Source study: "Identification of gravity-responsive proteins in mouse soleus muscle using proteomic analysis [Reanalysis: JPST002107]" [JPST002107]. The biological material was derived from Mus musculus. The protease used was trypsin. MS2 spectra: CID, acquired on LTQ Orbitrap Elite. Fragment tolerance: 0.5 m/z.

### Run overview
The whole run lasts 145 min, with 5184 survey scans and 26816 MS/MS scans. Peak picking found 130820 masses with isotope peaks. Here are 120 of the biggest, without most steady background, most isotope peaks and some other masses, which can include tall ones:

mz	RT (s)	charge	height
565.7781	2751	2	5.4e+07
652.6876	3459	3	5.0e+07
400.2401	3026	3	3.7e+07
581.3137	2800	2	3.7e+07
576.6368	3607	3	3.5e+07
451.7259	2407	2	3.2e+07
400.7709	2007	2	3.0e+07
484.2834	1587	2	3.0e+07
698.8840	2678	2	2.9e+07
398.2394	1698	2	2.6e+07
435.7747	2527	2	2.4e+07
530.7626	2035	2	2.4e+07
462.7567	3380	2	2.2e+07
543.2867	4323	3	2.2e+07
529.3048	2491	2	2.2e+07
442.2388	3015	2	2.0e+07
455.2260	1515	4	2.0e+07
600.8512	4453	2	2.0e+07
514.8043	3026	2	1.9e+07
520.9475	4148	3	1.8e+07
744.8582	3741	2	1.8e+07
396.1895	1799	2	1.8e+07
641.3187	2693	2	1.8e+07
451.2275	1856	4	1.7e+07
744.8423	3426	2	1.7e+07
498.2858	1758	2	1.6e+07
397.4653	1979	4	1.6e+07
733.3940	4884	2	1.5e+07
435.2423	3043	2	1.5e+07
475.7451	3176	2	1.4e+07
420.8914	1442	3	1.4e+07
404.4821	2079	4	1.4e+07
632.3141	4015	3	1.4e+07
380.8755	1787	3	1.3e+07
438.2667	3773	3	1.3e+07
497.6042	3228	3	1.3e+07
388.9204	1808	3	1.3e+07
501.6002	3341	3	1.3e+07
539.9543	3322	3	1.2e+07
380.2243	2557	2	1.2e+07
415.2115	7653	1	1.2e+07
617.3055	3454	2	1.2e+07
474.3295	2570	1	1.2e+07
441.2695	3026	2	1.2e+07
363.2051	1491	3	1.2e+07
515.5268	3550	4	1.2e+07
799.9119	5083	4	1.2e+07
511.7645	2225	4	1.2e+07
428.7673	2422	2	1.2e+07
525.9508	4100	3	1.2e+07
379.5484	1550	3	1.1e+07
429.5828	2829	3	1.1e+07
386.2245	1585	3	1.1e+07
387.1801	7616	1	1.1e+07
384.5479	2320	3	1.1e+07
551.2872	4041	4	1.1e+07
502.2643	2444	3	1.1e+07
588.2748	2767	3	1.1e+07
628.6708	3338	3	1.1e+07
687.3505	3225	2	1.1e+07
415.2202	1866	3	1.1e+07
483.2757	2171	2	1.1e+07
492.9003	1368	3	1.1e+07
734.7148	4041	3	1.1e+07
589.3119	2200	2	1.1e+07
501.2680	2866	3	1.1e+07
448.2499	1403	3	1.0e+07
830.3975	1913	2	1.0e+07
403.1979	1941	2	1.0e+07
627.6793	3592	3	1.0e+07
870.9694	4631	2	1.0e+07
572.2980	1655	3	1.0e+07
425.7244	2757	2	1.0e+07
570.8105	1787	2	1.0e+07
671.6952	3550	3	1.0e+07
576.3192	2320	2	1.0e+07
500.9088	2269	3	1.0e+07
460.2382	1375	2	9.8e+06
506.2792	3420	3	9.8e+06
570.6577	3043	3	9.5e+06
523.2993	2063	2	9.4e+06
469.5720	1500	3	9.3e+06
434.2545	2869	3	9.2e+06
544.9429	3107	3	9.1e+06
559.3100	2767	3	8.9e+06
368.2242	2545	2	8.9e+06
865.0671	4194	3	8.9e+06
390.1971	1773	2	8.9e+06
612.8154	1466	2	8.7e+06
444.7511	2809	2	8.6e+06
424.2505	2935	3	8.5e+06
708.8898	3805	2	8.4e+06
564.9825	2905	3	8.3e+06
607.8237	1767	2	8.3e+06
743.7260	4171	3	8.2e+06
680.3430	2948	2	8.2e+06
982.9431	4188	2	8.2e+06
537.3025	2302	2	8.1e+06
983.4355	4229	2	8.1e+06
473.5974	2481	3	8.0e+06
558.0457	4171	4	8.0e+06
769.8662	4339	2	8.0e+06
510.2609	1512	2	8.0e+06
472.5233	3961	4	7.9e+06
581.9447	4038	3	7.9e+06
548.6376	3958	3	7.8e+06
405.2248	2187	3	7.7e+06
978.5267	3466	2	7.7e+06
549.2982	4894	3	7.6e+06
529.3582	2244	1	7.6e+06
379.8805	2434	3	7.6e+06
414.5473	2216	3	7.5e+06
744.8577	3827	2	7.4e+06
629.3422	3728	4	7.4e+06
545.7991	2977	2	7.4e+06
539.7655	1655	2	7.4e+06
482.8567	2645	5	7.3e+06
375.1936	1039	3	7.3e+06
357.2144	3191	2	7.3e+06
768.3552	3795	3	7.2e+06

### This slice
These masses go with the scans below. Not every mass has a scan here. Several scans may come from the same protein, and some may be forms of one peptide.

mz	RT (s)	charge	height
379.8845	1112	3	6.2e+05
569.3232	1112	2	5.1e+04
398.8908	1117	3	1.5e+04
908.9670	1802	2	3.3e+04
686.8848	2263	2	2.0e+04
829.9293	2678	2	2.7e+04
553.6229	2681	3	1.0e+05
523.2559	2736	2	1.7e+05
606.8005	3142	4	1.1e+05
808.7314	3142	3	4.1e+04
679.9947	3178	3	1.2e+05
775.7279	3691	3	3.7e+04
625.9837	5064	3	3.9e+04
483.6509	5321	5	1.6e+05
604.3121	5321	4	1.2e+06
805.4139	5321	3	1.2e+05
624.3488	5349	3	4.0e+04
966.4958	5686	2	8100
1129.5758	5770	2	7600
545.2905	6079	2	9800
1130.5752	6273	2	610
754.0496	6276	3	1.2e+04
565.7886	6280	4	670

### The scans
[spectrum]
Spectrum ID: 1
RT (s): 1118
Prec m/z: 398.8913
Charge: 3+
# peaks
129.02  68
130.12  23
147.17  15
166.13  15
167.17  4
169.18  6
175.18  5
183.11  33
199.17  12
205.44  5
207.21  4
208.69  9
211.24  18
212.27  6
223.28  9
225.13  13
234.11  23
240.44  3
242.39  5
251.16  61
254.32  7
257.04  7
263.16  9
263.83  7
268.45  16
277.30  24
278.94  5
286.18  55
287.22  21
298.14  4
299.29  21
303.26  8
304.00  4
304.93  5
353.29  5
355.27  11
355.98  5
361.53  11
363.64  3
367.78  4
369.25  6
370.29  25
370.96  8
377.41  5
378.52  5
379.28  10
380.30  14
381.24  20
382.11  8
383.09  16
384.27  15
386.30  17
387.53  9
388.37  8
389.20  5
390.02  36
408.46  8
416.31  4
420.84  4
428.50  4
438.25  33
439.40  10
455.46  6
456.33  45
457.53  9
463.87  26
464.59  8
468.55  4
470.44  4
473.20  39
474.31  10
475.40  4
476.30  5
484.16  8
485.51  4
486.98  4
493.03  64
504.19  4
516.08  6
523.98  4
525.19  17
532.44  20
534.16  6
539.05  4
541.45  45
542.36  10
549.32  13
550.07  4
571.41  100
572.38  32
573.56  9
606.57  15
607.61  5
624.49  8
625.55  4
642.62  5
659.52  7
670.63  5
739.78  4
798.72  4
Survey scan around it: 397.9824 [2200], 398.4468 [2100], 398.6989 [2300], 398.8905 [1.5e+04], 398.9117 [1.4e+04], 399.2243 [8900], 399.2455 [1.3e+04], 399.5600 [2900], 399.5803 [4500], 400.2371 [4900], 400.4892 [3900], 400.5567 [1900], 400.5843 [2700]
Candidate: PLSGTPAPNK(+57.02)R
Confidence: likely
Not ruled out: none found
Annotation:
175.18	y1
183.11	a2
211.24	b2
268.45	b6-H2O 2+
277.30	b6 2+
286.18	y4 2+
298.14	b3
355.27	b4
370.29	y6 2+
420.84	y7 2+
456.33	b5 or y3-H2O
493.03	y9 2+
549.32	y10 2+
571.41	y4
572.38	y4 M+1
624.49	b7
625.55	b7 M+1

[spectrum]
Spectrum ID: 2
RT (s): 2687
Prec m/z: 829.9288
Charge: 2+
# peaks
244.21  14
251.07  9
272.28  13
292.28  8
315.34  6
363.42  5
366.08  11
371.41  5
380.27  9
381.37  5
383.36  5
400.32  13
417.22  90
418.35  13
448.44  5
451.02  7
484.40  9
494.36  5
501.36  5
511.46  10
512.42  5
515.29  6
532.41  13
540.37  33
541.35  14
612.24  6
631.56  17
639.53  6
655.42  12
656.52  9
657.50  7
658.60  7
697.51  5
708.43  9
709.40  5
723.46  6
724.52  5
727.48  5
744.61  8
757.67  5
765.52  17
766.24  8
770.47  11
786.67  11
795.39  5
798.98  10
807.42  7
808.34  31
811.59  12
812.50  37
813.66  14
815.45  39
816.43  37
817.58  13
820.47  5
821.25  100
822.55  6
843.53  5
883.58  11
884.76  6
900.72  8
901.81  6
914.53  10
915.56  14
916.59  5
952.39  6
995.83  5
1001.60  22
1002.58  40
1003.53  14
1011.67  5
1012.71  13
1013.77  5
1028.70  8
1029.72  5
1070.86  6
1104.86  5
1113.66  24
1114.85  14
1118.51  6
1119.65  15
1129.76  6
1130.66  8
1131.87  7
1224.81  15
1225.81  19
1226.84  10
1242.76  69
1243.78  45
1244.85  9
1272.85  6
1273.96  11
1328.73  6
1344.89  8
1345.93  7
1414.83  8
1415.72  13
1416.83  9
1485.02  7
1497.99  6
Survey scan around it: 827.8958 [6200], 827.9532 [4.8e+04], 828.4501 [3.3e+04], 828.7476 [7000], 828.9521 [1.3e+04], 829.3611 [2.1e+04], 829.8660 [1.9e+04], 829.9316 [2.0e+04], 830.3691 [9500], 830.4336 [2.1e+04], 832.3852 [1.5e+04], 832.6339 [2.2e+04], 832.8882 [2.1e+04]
Candidate: ENATLTELRVDNQR
Confidence: confident
Not ruled out: none found
Annotation:
244.21	b2
315.34	b3
400.32	y3-NH3
417.22	y3
418.35	y3 M+1
451.02	y7 2+
501.36	a5
511.46	b5-H2O
532.41	y4
631.56	y5
708.43	y12 2+
765.52	y13 2+
770.47	y6-NH3
821.25	parent-H2O 2+
883.58	y7-NH3
884.76	y7-NH3 M+1
900.72	y7
901.81	y7 M+1
1012.71	y8-NH3
1013.77	y8-NH3 M+1
1028.70	b9
1113.66	y9-NH3
1114.85	y9-NH3 M+1
1130.66	y9
1224.81	b11-H2O
1225.81	y10-H2O or b11-NH3
1242.76	b11
1243.78	y10
1244.85	y10 M+1
1344.89	y11
1345.93	y11 M+1
1415.72	y12
1416.83	y12 M+1
1485.02	b13

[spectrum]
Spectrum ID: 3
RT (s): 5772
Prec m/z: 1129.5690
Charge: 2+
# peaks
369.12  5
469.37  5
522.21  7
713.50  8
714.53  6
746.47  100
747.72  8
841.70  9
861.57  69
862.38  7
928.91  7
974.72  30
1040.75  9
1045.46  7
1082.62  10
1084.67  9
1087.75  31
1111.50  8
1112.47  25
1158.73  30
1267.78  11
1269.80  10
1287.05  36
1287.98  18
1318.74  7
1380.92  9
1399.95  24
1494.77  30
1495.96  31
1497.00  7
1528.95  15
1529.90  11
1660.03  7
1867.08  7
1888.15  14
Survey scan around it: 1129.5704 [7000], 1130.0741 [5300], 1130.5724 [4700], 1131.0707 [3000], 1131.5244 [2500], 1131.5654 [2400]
Candidate: QNKDLMELQALIDSHFEAR
Confidence: confident
Not ruled out: none found
Annotation:
469.37	b4-NH3
713.50	b6-NH3
746.47	y6
841.70	b7-H2O
861.57	y7
862.38	y7 M+1
974.72	y8
1082.62	b9-H2O
1087.75	y9
1158.73	y10
1267.78	b11-NH3
1269.80	y11-NH3
1287.05	y11
1287.98	y11 M+1
1380.92	b12-NH3
1399.95	y12
1495.96	b13-NH3
1497.00	b13-NH3 M+1
1528.95	y13
1529.90	y13 M+1
1660.03	y14
1867.08	b16-NH3
1888.15	y16

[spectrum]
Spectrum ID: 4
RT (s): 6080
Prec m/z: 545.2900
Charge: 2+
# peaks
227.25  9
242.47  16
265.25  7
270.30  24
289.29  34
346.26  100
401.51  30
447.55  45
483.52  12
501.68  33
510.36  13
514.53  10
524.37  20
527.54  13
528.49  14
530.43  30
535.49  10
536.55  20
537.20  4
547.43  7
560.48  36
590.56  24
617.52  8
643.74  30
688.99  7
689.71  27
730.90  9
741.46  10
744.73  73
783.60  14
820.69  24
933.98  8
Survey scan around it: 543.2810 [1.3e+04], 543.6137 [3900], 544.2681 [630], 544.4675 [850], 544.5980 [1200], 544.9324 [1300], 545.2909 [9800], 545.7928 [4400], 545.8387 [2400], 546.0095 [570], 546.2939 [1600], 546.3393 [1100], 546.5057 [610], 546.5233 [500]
Candidate: (+43.01)-LIMELTGGGR
Confidence: probable
Not ruled out: none found
Annotation:
242.47	a2
270.30	b2
289.29	y3
346.26	y4
401.51	b3
447.55	y5
530.43	b4
536.55	parent-H2O 2+
560.48	y6
643.74	b5
689.71	y7
744.73	b6
783.60	b7-H2O
820.69	y8
933.98	y9

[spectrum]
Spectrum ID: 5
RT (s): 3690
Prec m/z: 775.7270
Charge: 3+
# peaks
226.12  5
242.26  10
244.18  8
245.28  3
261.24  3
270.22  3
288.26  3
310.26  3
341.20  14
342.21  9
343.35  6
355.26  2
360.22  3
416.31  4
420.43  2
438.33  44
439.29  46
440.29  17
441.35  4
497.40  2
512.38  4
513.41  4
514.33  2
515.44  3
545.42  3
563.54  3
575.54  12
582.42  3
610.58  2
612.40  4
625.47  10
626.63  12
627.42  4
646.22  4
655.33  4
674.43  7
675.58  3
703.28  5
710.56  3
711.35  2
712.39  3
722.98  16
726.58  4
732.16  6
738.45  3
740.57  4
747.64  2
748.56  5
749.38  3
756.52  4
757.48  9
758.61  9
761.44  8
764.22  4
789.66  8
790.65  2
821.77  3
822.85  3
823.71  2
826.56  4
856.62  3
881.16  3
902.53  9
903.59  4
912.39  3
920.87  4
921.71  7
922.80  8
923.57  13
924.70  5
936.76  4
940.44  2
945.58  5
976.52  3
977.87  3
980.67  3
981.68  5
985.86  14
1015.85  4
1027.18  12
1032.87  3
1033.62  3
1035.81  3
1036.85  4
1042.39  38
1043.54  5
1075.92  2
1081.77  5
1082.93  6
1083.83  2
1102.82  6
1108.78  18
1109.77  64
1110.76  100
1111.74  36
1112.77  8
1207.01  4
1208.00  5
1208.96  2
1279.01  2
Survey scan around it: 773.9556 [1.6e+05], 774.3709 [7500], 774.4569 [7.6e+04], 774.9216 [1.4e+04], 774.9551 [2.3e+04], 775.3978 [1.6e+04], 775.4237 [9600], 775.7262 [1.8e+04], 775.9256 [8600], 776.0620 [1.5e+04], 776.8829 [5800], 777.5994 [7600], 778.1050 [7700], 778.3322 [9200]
Candidate: LQLEETDHQ(+0.98)KSILDEELQR
Confidence: likely
Not ruled out: LQ(+0.98)LEETDHQKSILDEELQR (unlikely)
Annotation (first sequence):
242.26	b2
355.26	b3
416.31	y3
674.43	y5
675.58	y5 M+1
902.53	y7
903.59	y7 M+1
985.86	y16 2+
1042.39	y17 2+

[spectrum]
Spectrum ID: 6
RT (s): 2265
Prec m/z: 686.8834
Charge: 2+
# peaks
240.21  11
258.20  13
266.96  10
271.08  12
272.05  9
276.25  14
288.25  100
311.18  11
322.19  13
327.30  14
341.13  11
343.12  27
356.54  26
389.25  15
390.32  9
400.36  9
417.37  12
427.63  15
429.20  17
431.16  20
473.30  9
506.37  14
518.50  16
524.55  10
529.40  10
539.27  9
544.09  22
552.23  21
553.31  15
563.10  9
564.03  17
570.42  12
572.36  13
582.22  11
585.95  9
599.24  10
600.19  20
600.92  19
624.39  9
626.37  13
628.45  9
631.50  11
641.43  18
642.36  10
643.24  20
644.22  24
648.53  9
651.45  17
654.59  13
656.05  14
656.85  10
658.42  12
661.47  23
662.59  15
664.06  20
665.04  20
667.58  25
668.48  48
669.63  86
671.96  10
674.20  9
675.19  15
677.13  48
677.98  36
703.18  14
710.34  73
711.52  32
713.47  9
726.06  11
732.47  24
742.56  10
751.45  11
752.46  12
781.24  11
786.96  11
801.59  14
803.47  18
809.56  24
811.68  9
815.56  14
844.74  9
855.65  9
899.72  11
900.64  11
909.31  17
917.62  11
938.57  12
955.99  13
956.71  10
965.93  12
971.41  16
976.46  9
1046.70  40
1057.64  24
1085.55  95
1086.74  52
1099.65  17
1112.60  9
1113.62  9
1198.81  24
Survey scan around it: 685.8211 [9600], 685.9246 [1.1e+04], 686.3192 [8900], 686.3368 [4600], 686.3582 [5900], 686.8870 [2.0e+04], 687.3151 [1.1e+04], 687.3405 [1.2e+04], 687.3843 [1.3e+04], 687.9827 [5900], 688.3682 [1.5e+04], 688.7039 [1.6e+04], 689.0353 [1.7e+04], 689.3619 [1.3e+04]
Candidate: AVRENATLTELR
Confidence: confident
Not ruled out: none found
Annotation:
288.25	y2
327.30	b3
417.37	y3
570.42	b5
624.39	b6-NH3
631.50	y5
641.43	b6
651.45	y11 2+
732.47	y6
803.47	y7
917.62	y8
938.57	b9-H2O
1046.70	y9
1085.55	b10
1086.74	b10 M+1

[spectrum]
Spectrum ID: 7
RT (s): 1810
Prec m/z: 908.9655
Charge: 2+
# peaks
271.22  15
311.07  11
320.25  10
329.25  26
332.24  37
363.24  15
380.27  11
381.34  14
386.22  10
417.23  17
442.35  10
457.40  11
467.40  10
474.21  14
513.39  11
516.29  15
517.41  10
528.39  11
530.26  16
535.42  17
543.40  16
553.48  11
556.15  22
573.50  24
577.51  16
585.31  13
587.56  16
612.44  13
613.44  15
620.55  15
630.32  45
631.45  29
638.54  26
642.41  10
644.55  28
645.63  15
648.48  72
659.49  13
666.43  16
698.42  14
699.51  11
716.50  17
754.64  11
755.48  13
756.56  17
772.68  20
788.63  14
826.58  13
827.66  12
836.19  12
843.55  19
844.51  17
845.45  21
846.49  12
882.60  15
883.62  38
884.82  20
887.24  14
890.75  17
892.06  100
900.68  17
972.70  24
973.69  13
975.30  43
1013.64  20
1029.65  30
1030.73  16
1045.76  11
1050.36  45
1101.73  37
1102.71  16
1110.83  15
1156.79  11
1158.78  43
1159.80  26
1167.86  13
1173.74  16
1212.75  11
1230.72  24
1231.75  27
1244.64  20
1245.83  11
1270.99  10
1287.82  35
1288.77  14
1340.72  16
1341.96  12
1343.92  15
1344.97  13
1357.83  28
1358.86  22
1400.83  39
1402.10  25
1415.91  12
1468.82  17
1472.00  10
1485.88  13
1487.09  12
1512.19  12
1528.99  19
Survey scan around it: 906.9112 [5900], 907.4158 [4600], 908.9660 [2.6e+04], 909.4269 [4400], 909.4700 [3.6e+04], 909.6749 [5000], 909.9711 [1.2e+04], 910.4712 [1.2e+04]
Candidate: no reliable match

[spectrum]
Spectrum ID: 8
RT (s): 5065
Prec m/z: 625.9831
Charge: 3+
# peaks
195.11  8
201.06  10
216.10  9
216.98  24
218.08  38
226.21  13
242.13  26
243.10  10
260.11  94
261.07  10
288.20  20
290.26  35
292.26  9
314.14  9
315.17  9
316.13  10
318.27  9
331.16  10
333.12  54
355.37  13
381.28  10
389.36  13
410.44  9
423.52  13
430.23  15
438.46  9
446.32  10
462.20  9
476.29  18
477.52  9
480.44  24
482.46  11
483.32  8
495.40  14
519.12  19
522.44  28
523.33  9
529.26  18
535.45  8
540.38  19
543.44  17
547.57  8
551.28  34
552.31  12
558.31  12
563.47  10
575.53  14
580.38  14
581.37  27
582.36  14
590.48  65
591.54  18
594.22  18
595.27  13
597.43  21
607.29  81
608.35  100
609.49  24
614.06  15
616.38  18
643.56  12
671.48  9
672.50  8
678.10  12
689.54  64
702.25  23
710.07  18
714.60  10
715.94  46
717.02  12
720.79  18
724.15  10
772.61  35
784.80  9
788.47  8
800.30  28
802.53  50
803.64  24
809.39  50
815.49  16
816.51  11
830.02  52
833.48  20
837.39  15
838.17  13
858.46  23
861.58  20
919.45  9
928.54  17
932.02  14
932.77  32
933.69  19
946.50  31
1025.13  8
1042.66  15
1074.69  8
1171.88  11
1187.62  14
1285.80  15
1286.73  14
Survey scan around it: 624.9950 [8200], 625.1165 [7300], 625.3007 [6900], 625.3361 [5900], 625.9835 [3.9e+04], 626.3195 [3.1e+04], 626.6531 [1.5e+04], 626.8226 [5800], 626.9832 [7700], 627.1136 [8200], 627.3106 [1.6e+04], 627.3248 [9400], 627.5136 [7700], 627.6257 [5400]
Candidate: C(+57.02)GDLEEELKIVTNN(+0.98)LK
Confidence: likely
Not ruled out: C(+57.02)GDLEEELKIVTN(+0.98)NLK (unlikely)
Annotation (first sequence):
218.08	b2
260.11	y2
333.12	b3
446.32	b4
522.44	y9 2+
590.48	y5
591.54	y5 M+1
689.54	y6
715.94	y12 2+
772.61	y13 2+
802.53	y7
803.64	y7 M+1
830.02	y14 2+
833.48	b7
858.46	y15 2+
946.50	b8
1187.62	b10

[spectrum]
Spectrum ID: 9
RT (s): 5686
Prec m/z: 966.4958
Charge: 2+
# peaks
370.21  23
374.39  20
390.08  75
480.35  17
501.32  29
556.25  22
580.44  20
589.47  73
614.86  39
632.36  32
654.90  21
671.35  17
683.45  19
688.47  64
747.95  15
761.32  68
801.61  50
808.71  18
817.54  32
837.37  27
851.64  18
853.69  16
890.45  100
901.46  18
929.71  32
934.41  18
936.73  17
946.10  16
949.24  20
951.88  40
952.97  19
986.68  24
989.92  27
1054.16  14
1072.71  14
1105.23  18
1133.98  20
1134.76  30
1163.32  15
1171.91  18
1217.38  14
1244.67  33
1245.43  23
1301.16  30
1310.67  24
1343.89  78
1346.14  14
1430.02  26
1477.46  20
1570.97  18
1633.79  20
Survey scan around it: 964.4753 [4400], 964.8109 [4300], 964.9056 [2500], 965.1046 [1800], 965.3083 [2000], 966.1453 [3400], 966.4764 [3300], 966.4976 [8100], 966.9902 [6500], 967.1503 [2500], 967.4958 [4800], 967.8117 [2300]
Candidate: (+57.02)-C(+57.02)GDLEEELKIVTNNLK
Confidence: likely
Not ruled out: none found
Annotation:
374.39	y3
390.08	b3
589.47	y5
632.36	b5
688.47	y6
761.32	b6
801.61	y7
890.45	b7
929.71	y8
1171.91	y10
1244.67	b10
1343.89	b11
1430.02	y12

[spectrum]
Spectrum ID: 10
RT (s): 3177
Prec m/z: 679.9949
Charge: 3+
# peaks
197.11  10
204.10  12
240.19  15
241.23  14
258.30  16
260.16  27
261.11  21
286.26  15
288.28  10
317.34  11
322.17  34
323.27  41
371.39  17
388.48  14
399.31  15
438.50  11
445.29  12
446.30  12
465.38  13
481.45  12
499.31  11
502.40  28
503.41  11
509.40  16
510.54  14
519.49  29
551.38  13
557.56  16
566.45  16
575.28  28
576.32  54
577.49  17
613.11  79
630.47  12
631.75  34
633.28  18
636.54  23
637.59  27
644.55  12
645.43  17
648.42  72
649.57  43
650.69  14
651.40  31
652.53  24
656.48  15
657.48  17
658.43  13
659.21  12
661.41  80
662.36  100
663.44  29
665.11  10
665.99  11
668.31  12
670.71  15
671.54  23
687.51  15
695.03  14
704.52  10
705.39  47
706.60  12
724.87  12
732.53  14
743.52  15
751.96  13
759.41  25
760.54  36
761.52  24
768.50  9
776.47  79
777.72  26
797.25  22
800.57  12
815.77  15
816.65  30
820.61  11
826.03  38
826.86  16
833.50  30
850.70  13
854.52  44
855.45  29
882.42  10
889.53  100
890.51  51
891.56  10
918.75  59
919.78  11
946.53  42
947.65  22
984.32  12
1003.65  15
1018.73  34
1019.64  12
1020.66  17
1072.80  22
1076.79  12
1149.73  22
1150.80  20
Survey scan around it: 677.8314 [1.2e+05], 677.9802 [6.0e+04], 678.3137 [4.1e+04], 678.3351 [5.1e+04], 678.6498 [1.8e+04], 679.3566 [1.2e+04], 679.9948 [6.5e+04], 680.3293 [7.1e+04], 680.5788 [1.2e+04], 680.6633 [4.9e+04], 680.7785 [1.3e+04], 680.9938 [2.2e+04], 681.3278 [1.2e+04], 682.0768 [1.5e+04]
Candidate: AMKDEEK(+57.02)MELQEMQLK
Confidence: possible
Not ruled out: AMKDEE(+57.02)KMELQEMQLK (unlikely); AMKDEEKM(+57.02)ELQEMQLK (unlikely)
Annotation (first sequence):
288.28	b5 2+
388.48	y3
445.29	b7 2+ or y7 2+
519.49	y4
566.45	b9-H2O 2+ or y9-H2O 2+
613.11	y14 3+
631.75	b10 2+ or b15 3+
648.42	y5
732.53	y11 2+
760.54	b12 2+
776.47	y6
797.25	y12 2+
826.03	b13 2+
854.52	y13 2+
889.53	y7 or b7
918.75	y14 2+
946.53	b15 2+
984.32	y15 2+
1018.73	y8
1019.64	y8 M+1
1149.73	y9
1150.80	y9 M+1

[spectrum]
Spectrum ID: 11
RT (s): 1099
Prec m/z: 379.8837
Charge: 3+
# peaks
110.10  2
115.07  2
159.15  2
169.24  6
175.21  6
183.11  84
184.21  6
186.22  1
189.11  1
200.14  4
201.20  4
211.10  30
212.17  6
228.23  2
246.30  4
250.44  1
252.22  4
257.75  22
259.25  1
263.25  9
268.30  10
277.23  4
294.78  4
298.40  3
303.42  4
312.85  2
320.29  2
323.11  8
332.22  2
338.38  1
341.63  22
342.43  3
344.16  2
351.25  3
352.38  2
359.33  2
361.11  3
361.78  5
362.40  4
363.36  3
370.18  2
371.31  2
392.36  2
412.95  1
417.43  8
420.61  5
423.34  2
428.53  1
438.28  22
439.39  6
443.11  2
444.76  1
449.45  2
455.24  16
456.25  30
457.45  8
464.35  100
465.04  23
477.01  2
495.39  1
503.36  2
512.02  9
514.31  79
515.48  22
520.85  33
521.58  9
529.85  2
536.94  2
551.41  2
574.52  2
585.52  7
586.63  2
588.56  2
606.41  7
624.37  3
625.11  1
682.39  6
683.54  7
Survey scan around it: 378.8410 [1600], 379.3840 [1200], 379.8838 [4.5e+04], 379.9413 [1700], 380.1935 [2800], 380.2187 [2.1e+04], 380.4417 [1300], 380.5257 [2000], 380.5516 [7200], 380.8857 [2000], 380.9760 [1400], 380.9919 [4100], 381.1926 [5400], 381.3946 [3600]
Candidate: PLSGTPAPNKR
Confidence: confident
Not ruled out: none found
Annotation:
175.21	y1
183.11	a2
211.10	b2
257.75	y4 2+
268.30	b6-H2O 2+
341.63	y6 2+
438.28	b5-H2O
439.39	b5-H2O M+1
455.24	y9-H2O 2+
456.25	b5
457.45	b5 M+1
464.35	y9 2+
512.02	y10-H2O 2+
514.31	y4
515.48	y4 M+1
520.85	y10 2+
624.37	b7
682.39	y6

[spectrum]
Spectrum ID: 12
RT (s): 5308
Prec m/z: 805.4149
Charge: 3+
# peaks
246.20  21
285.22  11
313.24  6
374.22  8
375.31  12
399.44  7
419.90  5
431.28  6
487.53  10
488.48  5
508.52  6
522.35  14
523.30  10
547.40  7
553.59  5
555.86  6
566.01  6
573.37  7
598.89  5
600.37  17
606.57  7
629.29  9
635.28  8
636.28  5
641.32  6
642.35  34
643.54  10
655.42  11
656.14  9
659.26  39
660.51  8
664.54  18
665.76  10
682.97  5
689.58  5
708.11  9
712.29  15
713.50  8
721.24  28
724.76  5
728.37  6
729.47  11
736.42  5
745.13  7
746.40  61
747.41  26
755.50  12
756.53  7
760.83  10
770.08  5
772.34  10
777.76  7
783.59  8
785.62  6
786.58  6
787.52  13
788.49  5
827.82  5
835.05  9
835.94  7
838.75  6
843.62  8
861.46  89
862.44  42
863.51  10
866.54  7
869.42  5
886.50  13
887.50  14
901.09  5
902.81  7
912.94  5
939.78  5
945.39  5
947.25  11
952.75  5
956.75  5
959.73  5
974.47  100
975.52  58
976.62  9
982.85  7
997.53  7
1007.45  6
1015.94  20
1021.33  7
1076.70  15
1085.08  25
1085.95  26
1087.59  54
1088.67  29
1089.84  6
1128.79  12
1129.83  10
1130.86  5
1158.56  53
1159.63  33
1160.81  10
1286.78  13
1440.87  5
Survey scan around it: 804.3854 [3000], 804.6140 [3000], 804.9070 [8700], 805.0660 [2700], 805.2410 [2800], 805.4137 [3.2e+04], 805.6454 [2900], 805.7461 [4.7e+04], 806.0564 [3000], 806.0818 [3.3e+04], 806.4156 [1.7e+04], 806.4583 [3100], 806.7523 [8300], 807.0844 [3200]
Against scan 3, this peptide measures about 156.10 Da heavier. The peaks in common include scan 3's y6, y7, y8, y9, y10 and y11.
Candidate: RQNKDLMELQALIDSHFEAR
Confidence: confident
Not ruled out: none found
Annotation:
246.20	y2
285.22	b2
375.31	y3
431.28	y7 2+
522.35	y4
641.32	y5-H2O
642.35	b5
643.54	b5 M+1
655.42	b11-H2O 2+
659.26	y5
664.54	b11 2+
721.24	b12 2+
728.37	y6-H2O
746.40	y6
747.41	y6 M+1
755.50	b6
756.53	b6 M+1
835.05	b14 2+
861.46	y7
862.44	y7 M+1
886.50	b7
947.25	b16 2+
974.47	y8
975.52	y8 M+1
997.53	b8-H2O
1085.08	b18 2+
1087.59	y9
1088.67	y9 M+1
1158.56	y10
1159.63	y10 M+1
1286.78	y11
1440.87	b12

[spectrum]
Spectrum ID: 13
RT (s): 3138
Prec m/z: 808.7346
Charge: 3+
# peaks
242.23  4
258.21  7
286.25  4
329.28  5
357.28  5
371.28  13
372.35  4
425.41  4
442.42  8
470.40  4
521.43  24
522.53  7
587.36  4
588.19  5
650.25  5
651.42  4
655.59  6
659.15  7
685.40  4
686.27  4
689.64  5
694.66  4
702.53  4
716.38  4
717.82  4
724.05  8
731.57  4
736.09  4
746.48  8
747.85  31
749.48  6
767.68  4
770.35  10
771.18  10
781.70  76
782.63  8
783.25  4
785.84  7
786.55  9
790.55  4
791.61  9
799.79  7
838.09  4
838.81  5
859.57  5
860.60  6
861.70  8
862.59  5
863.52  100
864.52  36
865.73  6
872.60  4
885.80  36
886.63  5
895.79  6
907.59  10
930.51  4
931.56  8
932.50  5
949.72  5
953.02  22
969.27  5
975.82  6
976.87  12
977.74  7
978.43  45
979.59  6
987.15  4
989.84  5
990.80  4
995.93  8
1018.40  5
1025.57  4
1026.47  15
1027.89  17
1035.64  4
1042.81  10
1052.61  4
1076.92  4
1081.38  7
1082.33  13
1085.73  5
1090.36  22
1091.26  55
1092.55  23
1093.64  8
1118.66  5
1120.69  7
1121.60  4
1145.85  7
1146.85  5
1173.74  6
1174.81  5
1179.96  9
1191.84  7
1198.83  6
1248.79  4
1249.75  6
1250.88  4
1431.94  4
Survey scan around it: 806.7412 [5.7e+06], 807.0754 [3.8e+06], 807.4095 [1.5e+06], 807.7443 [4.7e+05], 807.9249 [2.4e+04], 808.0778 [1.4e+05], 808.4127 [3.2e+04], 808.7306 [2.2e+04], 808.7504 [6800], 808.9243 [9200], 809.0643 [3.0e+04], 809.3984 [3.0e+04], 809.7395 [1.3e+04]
Candidate: LAADVGKGSSQREFN(+0.98)GLGDC(+57.02)LTK
Confidence: probable
Not ruled out: none found
Annotation:
371.28	b4
372.35	b4 M+1
442.42	a5
470.40	b5
521.43	y4
522.53	y4 M+1
655.59	b7
747.85	y21 3+
770.35	y13 2+
771.18	y22 3+
781.70	b15 2+
863.52	y8
864.52	y8 M+1
885.80	y16 2+
949.72	y17 2+
978.43	y9
979.59	y9 M+1
1027.89	y19 2+
1120.69	y21 2+

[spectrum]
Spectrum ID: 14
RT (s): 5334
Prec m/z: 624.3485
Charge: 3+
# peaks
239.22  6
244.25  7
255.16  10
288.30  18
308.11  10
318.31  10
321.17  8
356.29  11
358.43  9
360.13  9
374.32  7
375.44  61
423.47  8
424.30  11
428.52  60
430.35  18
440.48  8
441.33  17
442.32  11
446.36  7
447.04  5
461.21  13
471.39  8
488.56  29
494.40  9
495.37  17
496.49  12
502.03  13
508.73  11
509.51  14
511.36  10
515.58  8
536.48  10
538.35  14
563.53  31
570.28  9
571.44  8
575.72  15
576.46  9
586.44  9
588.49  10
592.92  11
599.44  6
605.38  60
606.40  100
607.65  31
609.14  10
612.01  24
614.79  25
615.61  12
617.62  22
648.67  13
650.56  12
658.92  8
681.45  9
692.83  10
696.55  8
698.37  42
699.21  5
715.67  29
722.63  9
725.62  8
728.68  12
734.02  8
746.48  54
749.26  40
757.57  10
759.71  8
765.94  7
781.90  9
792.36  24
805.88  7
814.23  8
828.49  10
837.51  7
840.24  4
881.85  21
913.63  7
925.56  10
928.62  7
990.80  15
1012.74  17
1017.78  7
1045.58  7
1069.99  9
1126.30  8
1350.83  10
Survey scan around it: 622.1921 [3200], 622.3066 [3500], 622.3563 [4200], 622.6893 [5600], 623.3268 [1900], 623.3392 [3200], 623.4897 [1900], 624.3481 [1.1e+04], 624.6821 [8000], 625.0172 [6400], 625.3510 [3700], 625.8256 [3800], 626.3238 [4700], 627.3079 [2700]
Candidate: KLSVPQDLMIEELSLR
Confidence: confident
Not ruled out: none found
Annotation:
288.30	y2
358.43	y3-NH3
375.44	y3
428.52	b4
441.33	b8 2+
471.39	y4-NH3
488.56	y4
563.53	b10 2+
599.44	y5-H2O
617.62	y5
692.83	b12 2+
722.63	y12 2+
728.68	y6-H2O
746.48	y6
749.26	b13 2+
840.24	b15-H2O 2+
881.85	b8
990.80	y8
1012.74	b9

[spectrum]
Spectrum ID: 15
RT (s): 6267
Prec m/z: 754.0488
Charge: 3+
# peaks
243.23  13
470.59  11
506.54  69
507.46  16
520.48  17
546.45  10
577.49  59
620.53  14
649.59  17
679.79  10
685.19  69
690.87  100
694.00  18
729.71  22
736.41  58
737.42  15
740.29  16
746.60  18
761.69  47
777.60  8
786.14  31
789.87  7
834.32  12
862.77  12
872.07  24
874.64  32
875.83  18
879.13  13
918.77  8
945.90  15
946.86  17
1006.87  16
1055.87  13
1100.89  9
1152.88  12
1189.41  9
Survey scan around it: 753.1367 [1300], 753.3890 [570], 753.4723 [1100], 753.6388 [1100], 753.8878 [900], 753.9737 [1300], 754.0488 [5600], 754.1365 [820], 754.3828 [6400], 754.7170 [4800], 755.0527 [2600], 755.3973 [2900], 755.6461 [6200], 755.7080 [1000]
Candidate: TFSLANTHADDAAAIAIADMLK
Confidence: probable
Not ruled out: none found
Annotation:
506.54	y4
507.46	y4 M+1
520.48	b5
577.49	y5
649.59	b13-H2O 2+
685.19	b14-H2O 2+
690.87	y6
694.00	b14 2+
761.69	y7
786.14	b16 2+
874.64	y8
875.83	y8 M+1
945.90	y9
1006.87	y20 2+

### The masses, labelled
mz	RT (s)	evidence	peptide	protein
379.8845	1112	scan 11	PLSGTPAPNKR	Myoz1
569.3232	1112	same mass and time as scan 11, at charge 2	PLSGTPAPNKR	Myoz1
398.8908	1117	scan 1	PLSGTPAPNK(+57.02)R (uncertain)	Myoz1, if the peptide is right
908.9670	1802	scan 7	unlabelled	-
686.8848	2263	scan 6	AVRENATLTELR	Tmod4
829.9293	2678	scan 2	ENATLTELRVDNQR	Tmod4
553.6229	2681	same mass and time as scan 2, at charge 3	ENATLTELRVDNQR	Tmod4
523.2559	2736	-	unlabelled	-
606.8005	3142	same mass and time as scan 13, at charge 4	LAADVGKGSSQREFN(+0.98)GLGDC(+57.02)LTK	Slc25a4
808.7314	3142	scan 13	LAADVGKGSSQREFN(+0.98)GLGDC(+57.02)LTK	Slc25a4
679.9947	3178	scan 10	AMKDEEK(+57.02)MELQEMQLK (only a guess)	Tpm2, if the peptide is right
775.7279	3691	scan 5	LQLEETDHQ(+0.98)KSILDEELQR (uncertain)	Plec, if the peptide is right
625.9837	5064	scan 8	C(+57.02)GDLEEELKIVTNN(+0.98)LK (site uncertain)	Tpm2
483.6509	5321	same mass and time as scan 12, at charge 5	RQNKDLMELQALIDSHFEAR	Tnnt3
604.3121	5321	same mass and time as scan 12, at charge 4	RQNKDLMELQALIDSHFEAR	Tnnt3
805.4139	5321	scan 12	RQNKDLMELQALIDSHFEAR	Tnnt3
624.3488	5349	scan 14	KLSVPQDLMIEELSLR	Myoz3
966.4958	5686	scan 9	(+57.02)-C(+57.02)GDLEEELKIVTNNLK (uncertain)	Tpm2, if the peptide is right
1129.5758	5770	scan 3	QNKDLMELQALIDSHFEAR	Tnnt3
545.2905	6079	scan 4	(+43.01)-LIMELTGGGR	Myoz1
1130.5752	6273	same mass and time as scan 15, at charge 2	TFSLANTHADDAAAIAIADMLK	Lmod2
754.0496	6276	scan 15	TFSLANTHADDAAAIAIADMLK	Lmod2
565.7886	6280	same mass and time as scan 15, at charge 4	TFSLANTHADDAAAIAIADMLK	Lmod2

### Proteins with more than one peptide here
- Scans 2 and 6: 2 peptides of Tropomodulin-4 (Tmod4, Q9JLH8). These scans cover residues 275-291 of its 345 residues.
- Scans 3 and 12: 2 peptides of Troponin T, fast skeletal muscle (Tnnt3, Q9QZ47). These scans cover residues 77-96 of its 272 residues.
- Scans 4 and 11: 2 peptides of Myozenin-1 (Myoz1, Q9JK37). These scans cover residues 2-12 and 18-27 of its 296 residues. Scan 1 may belong here too.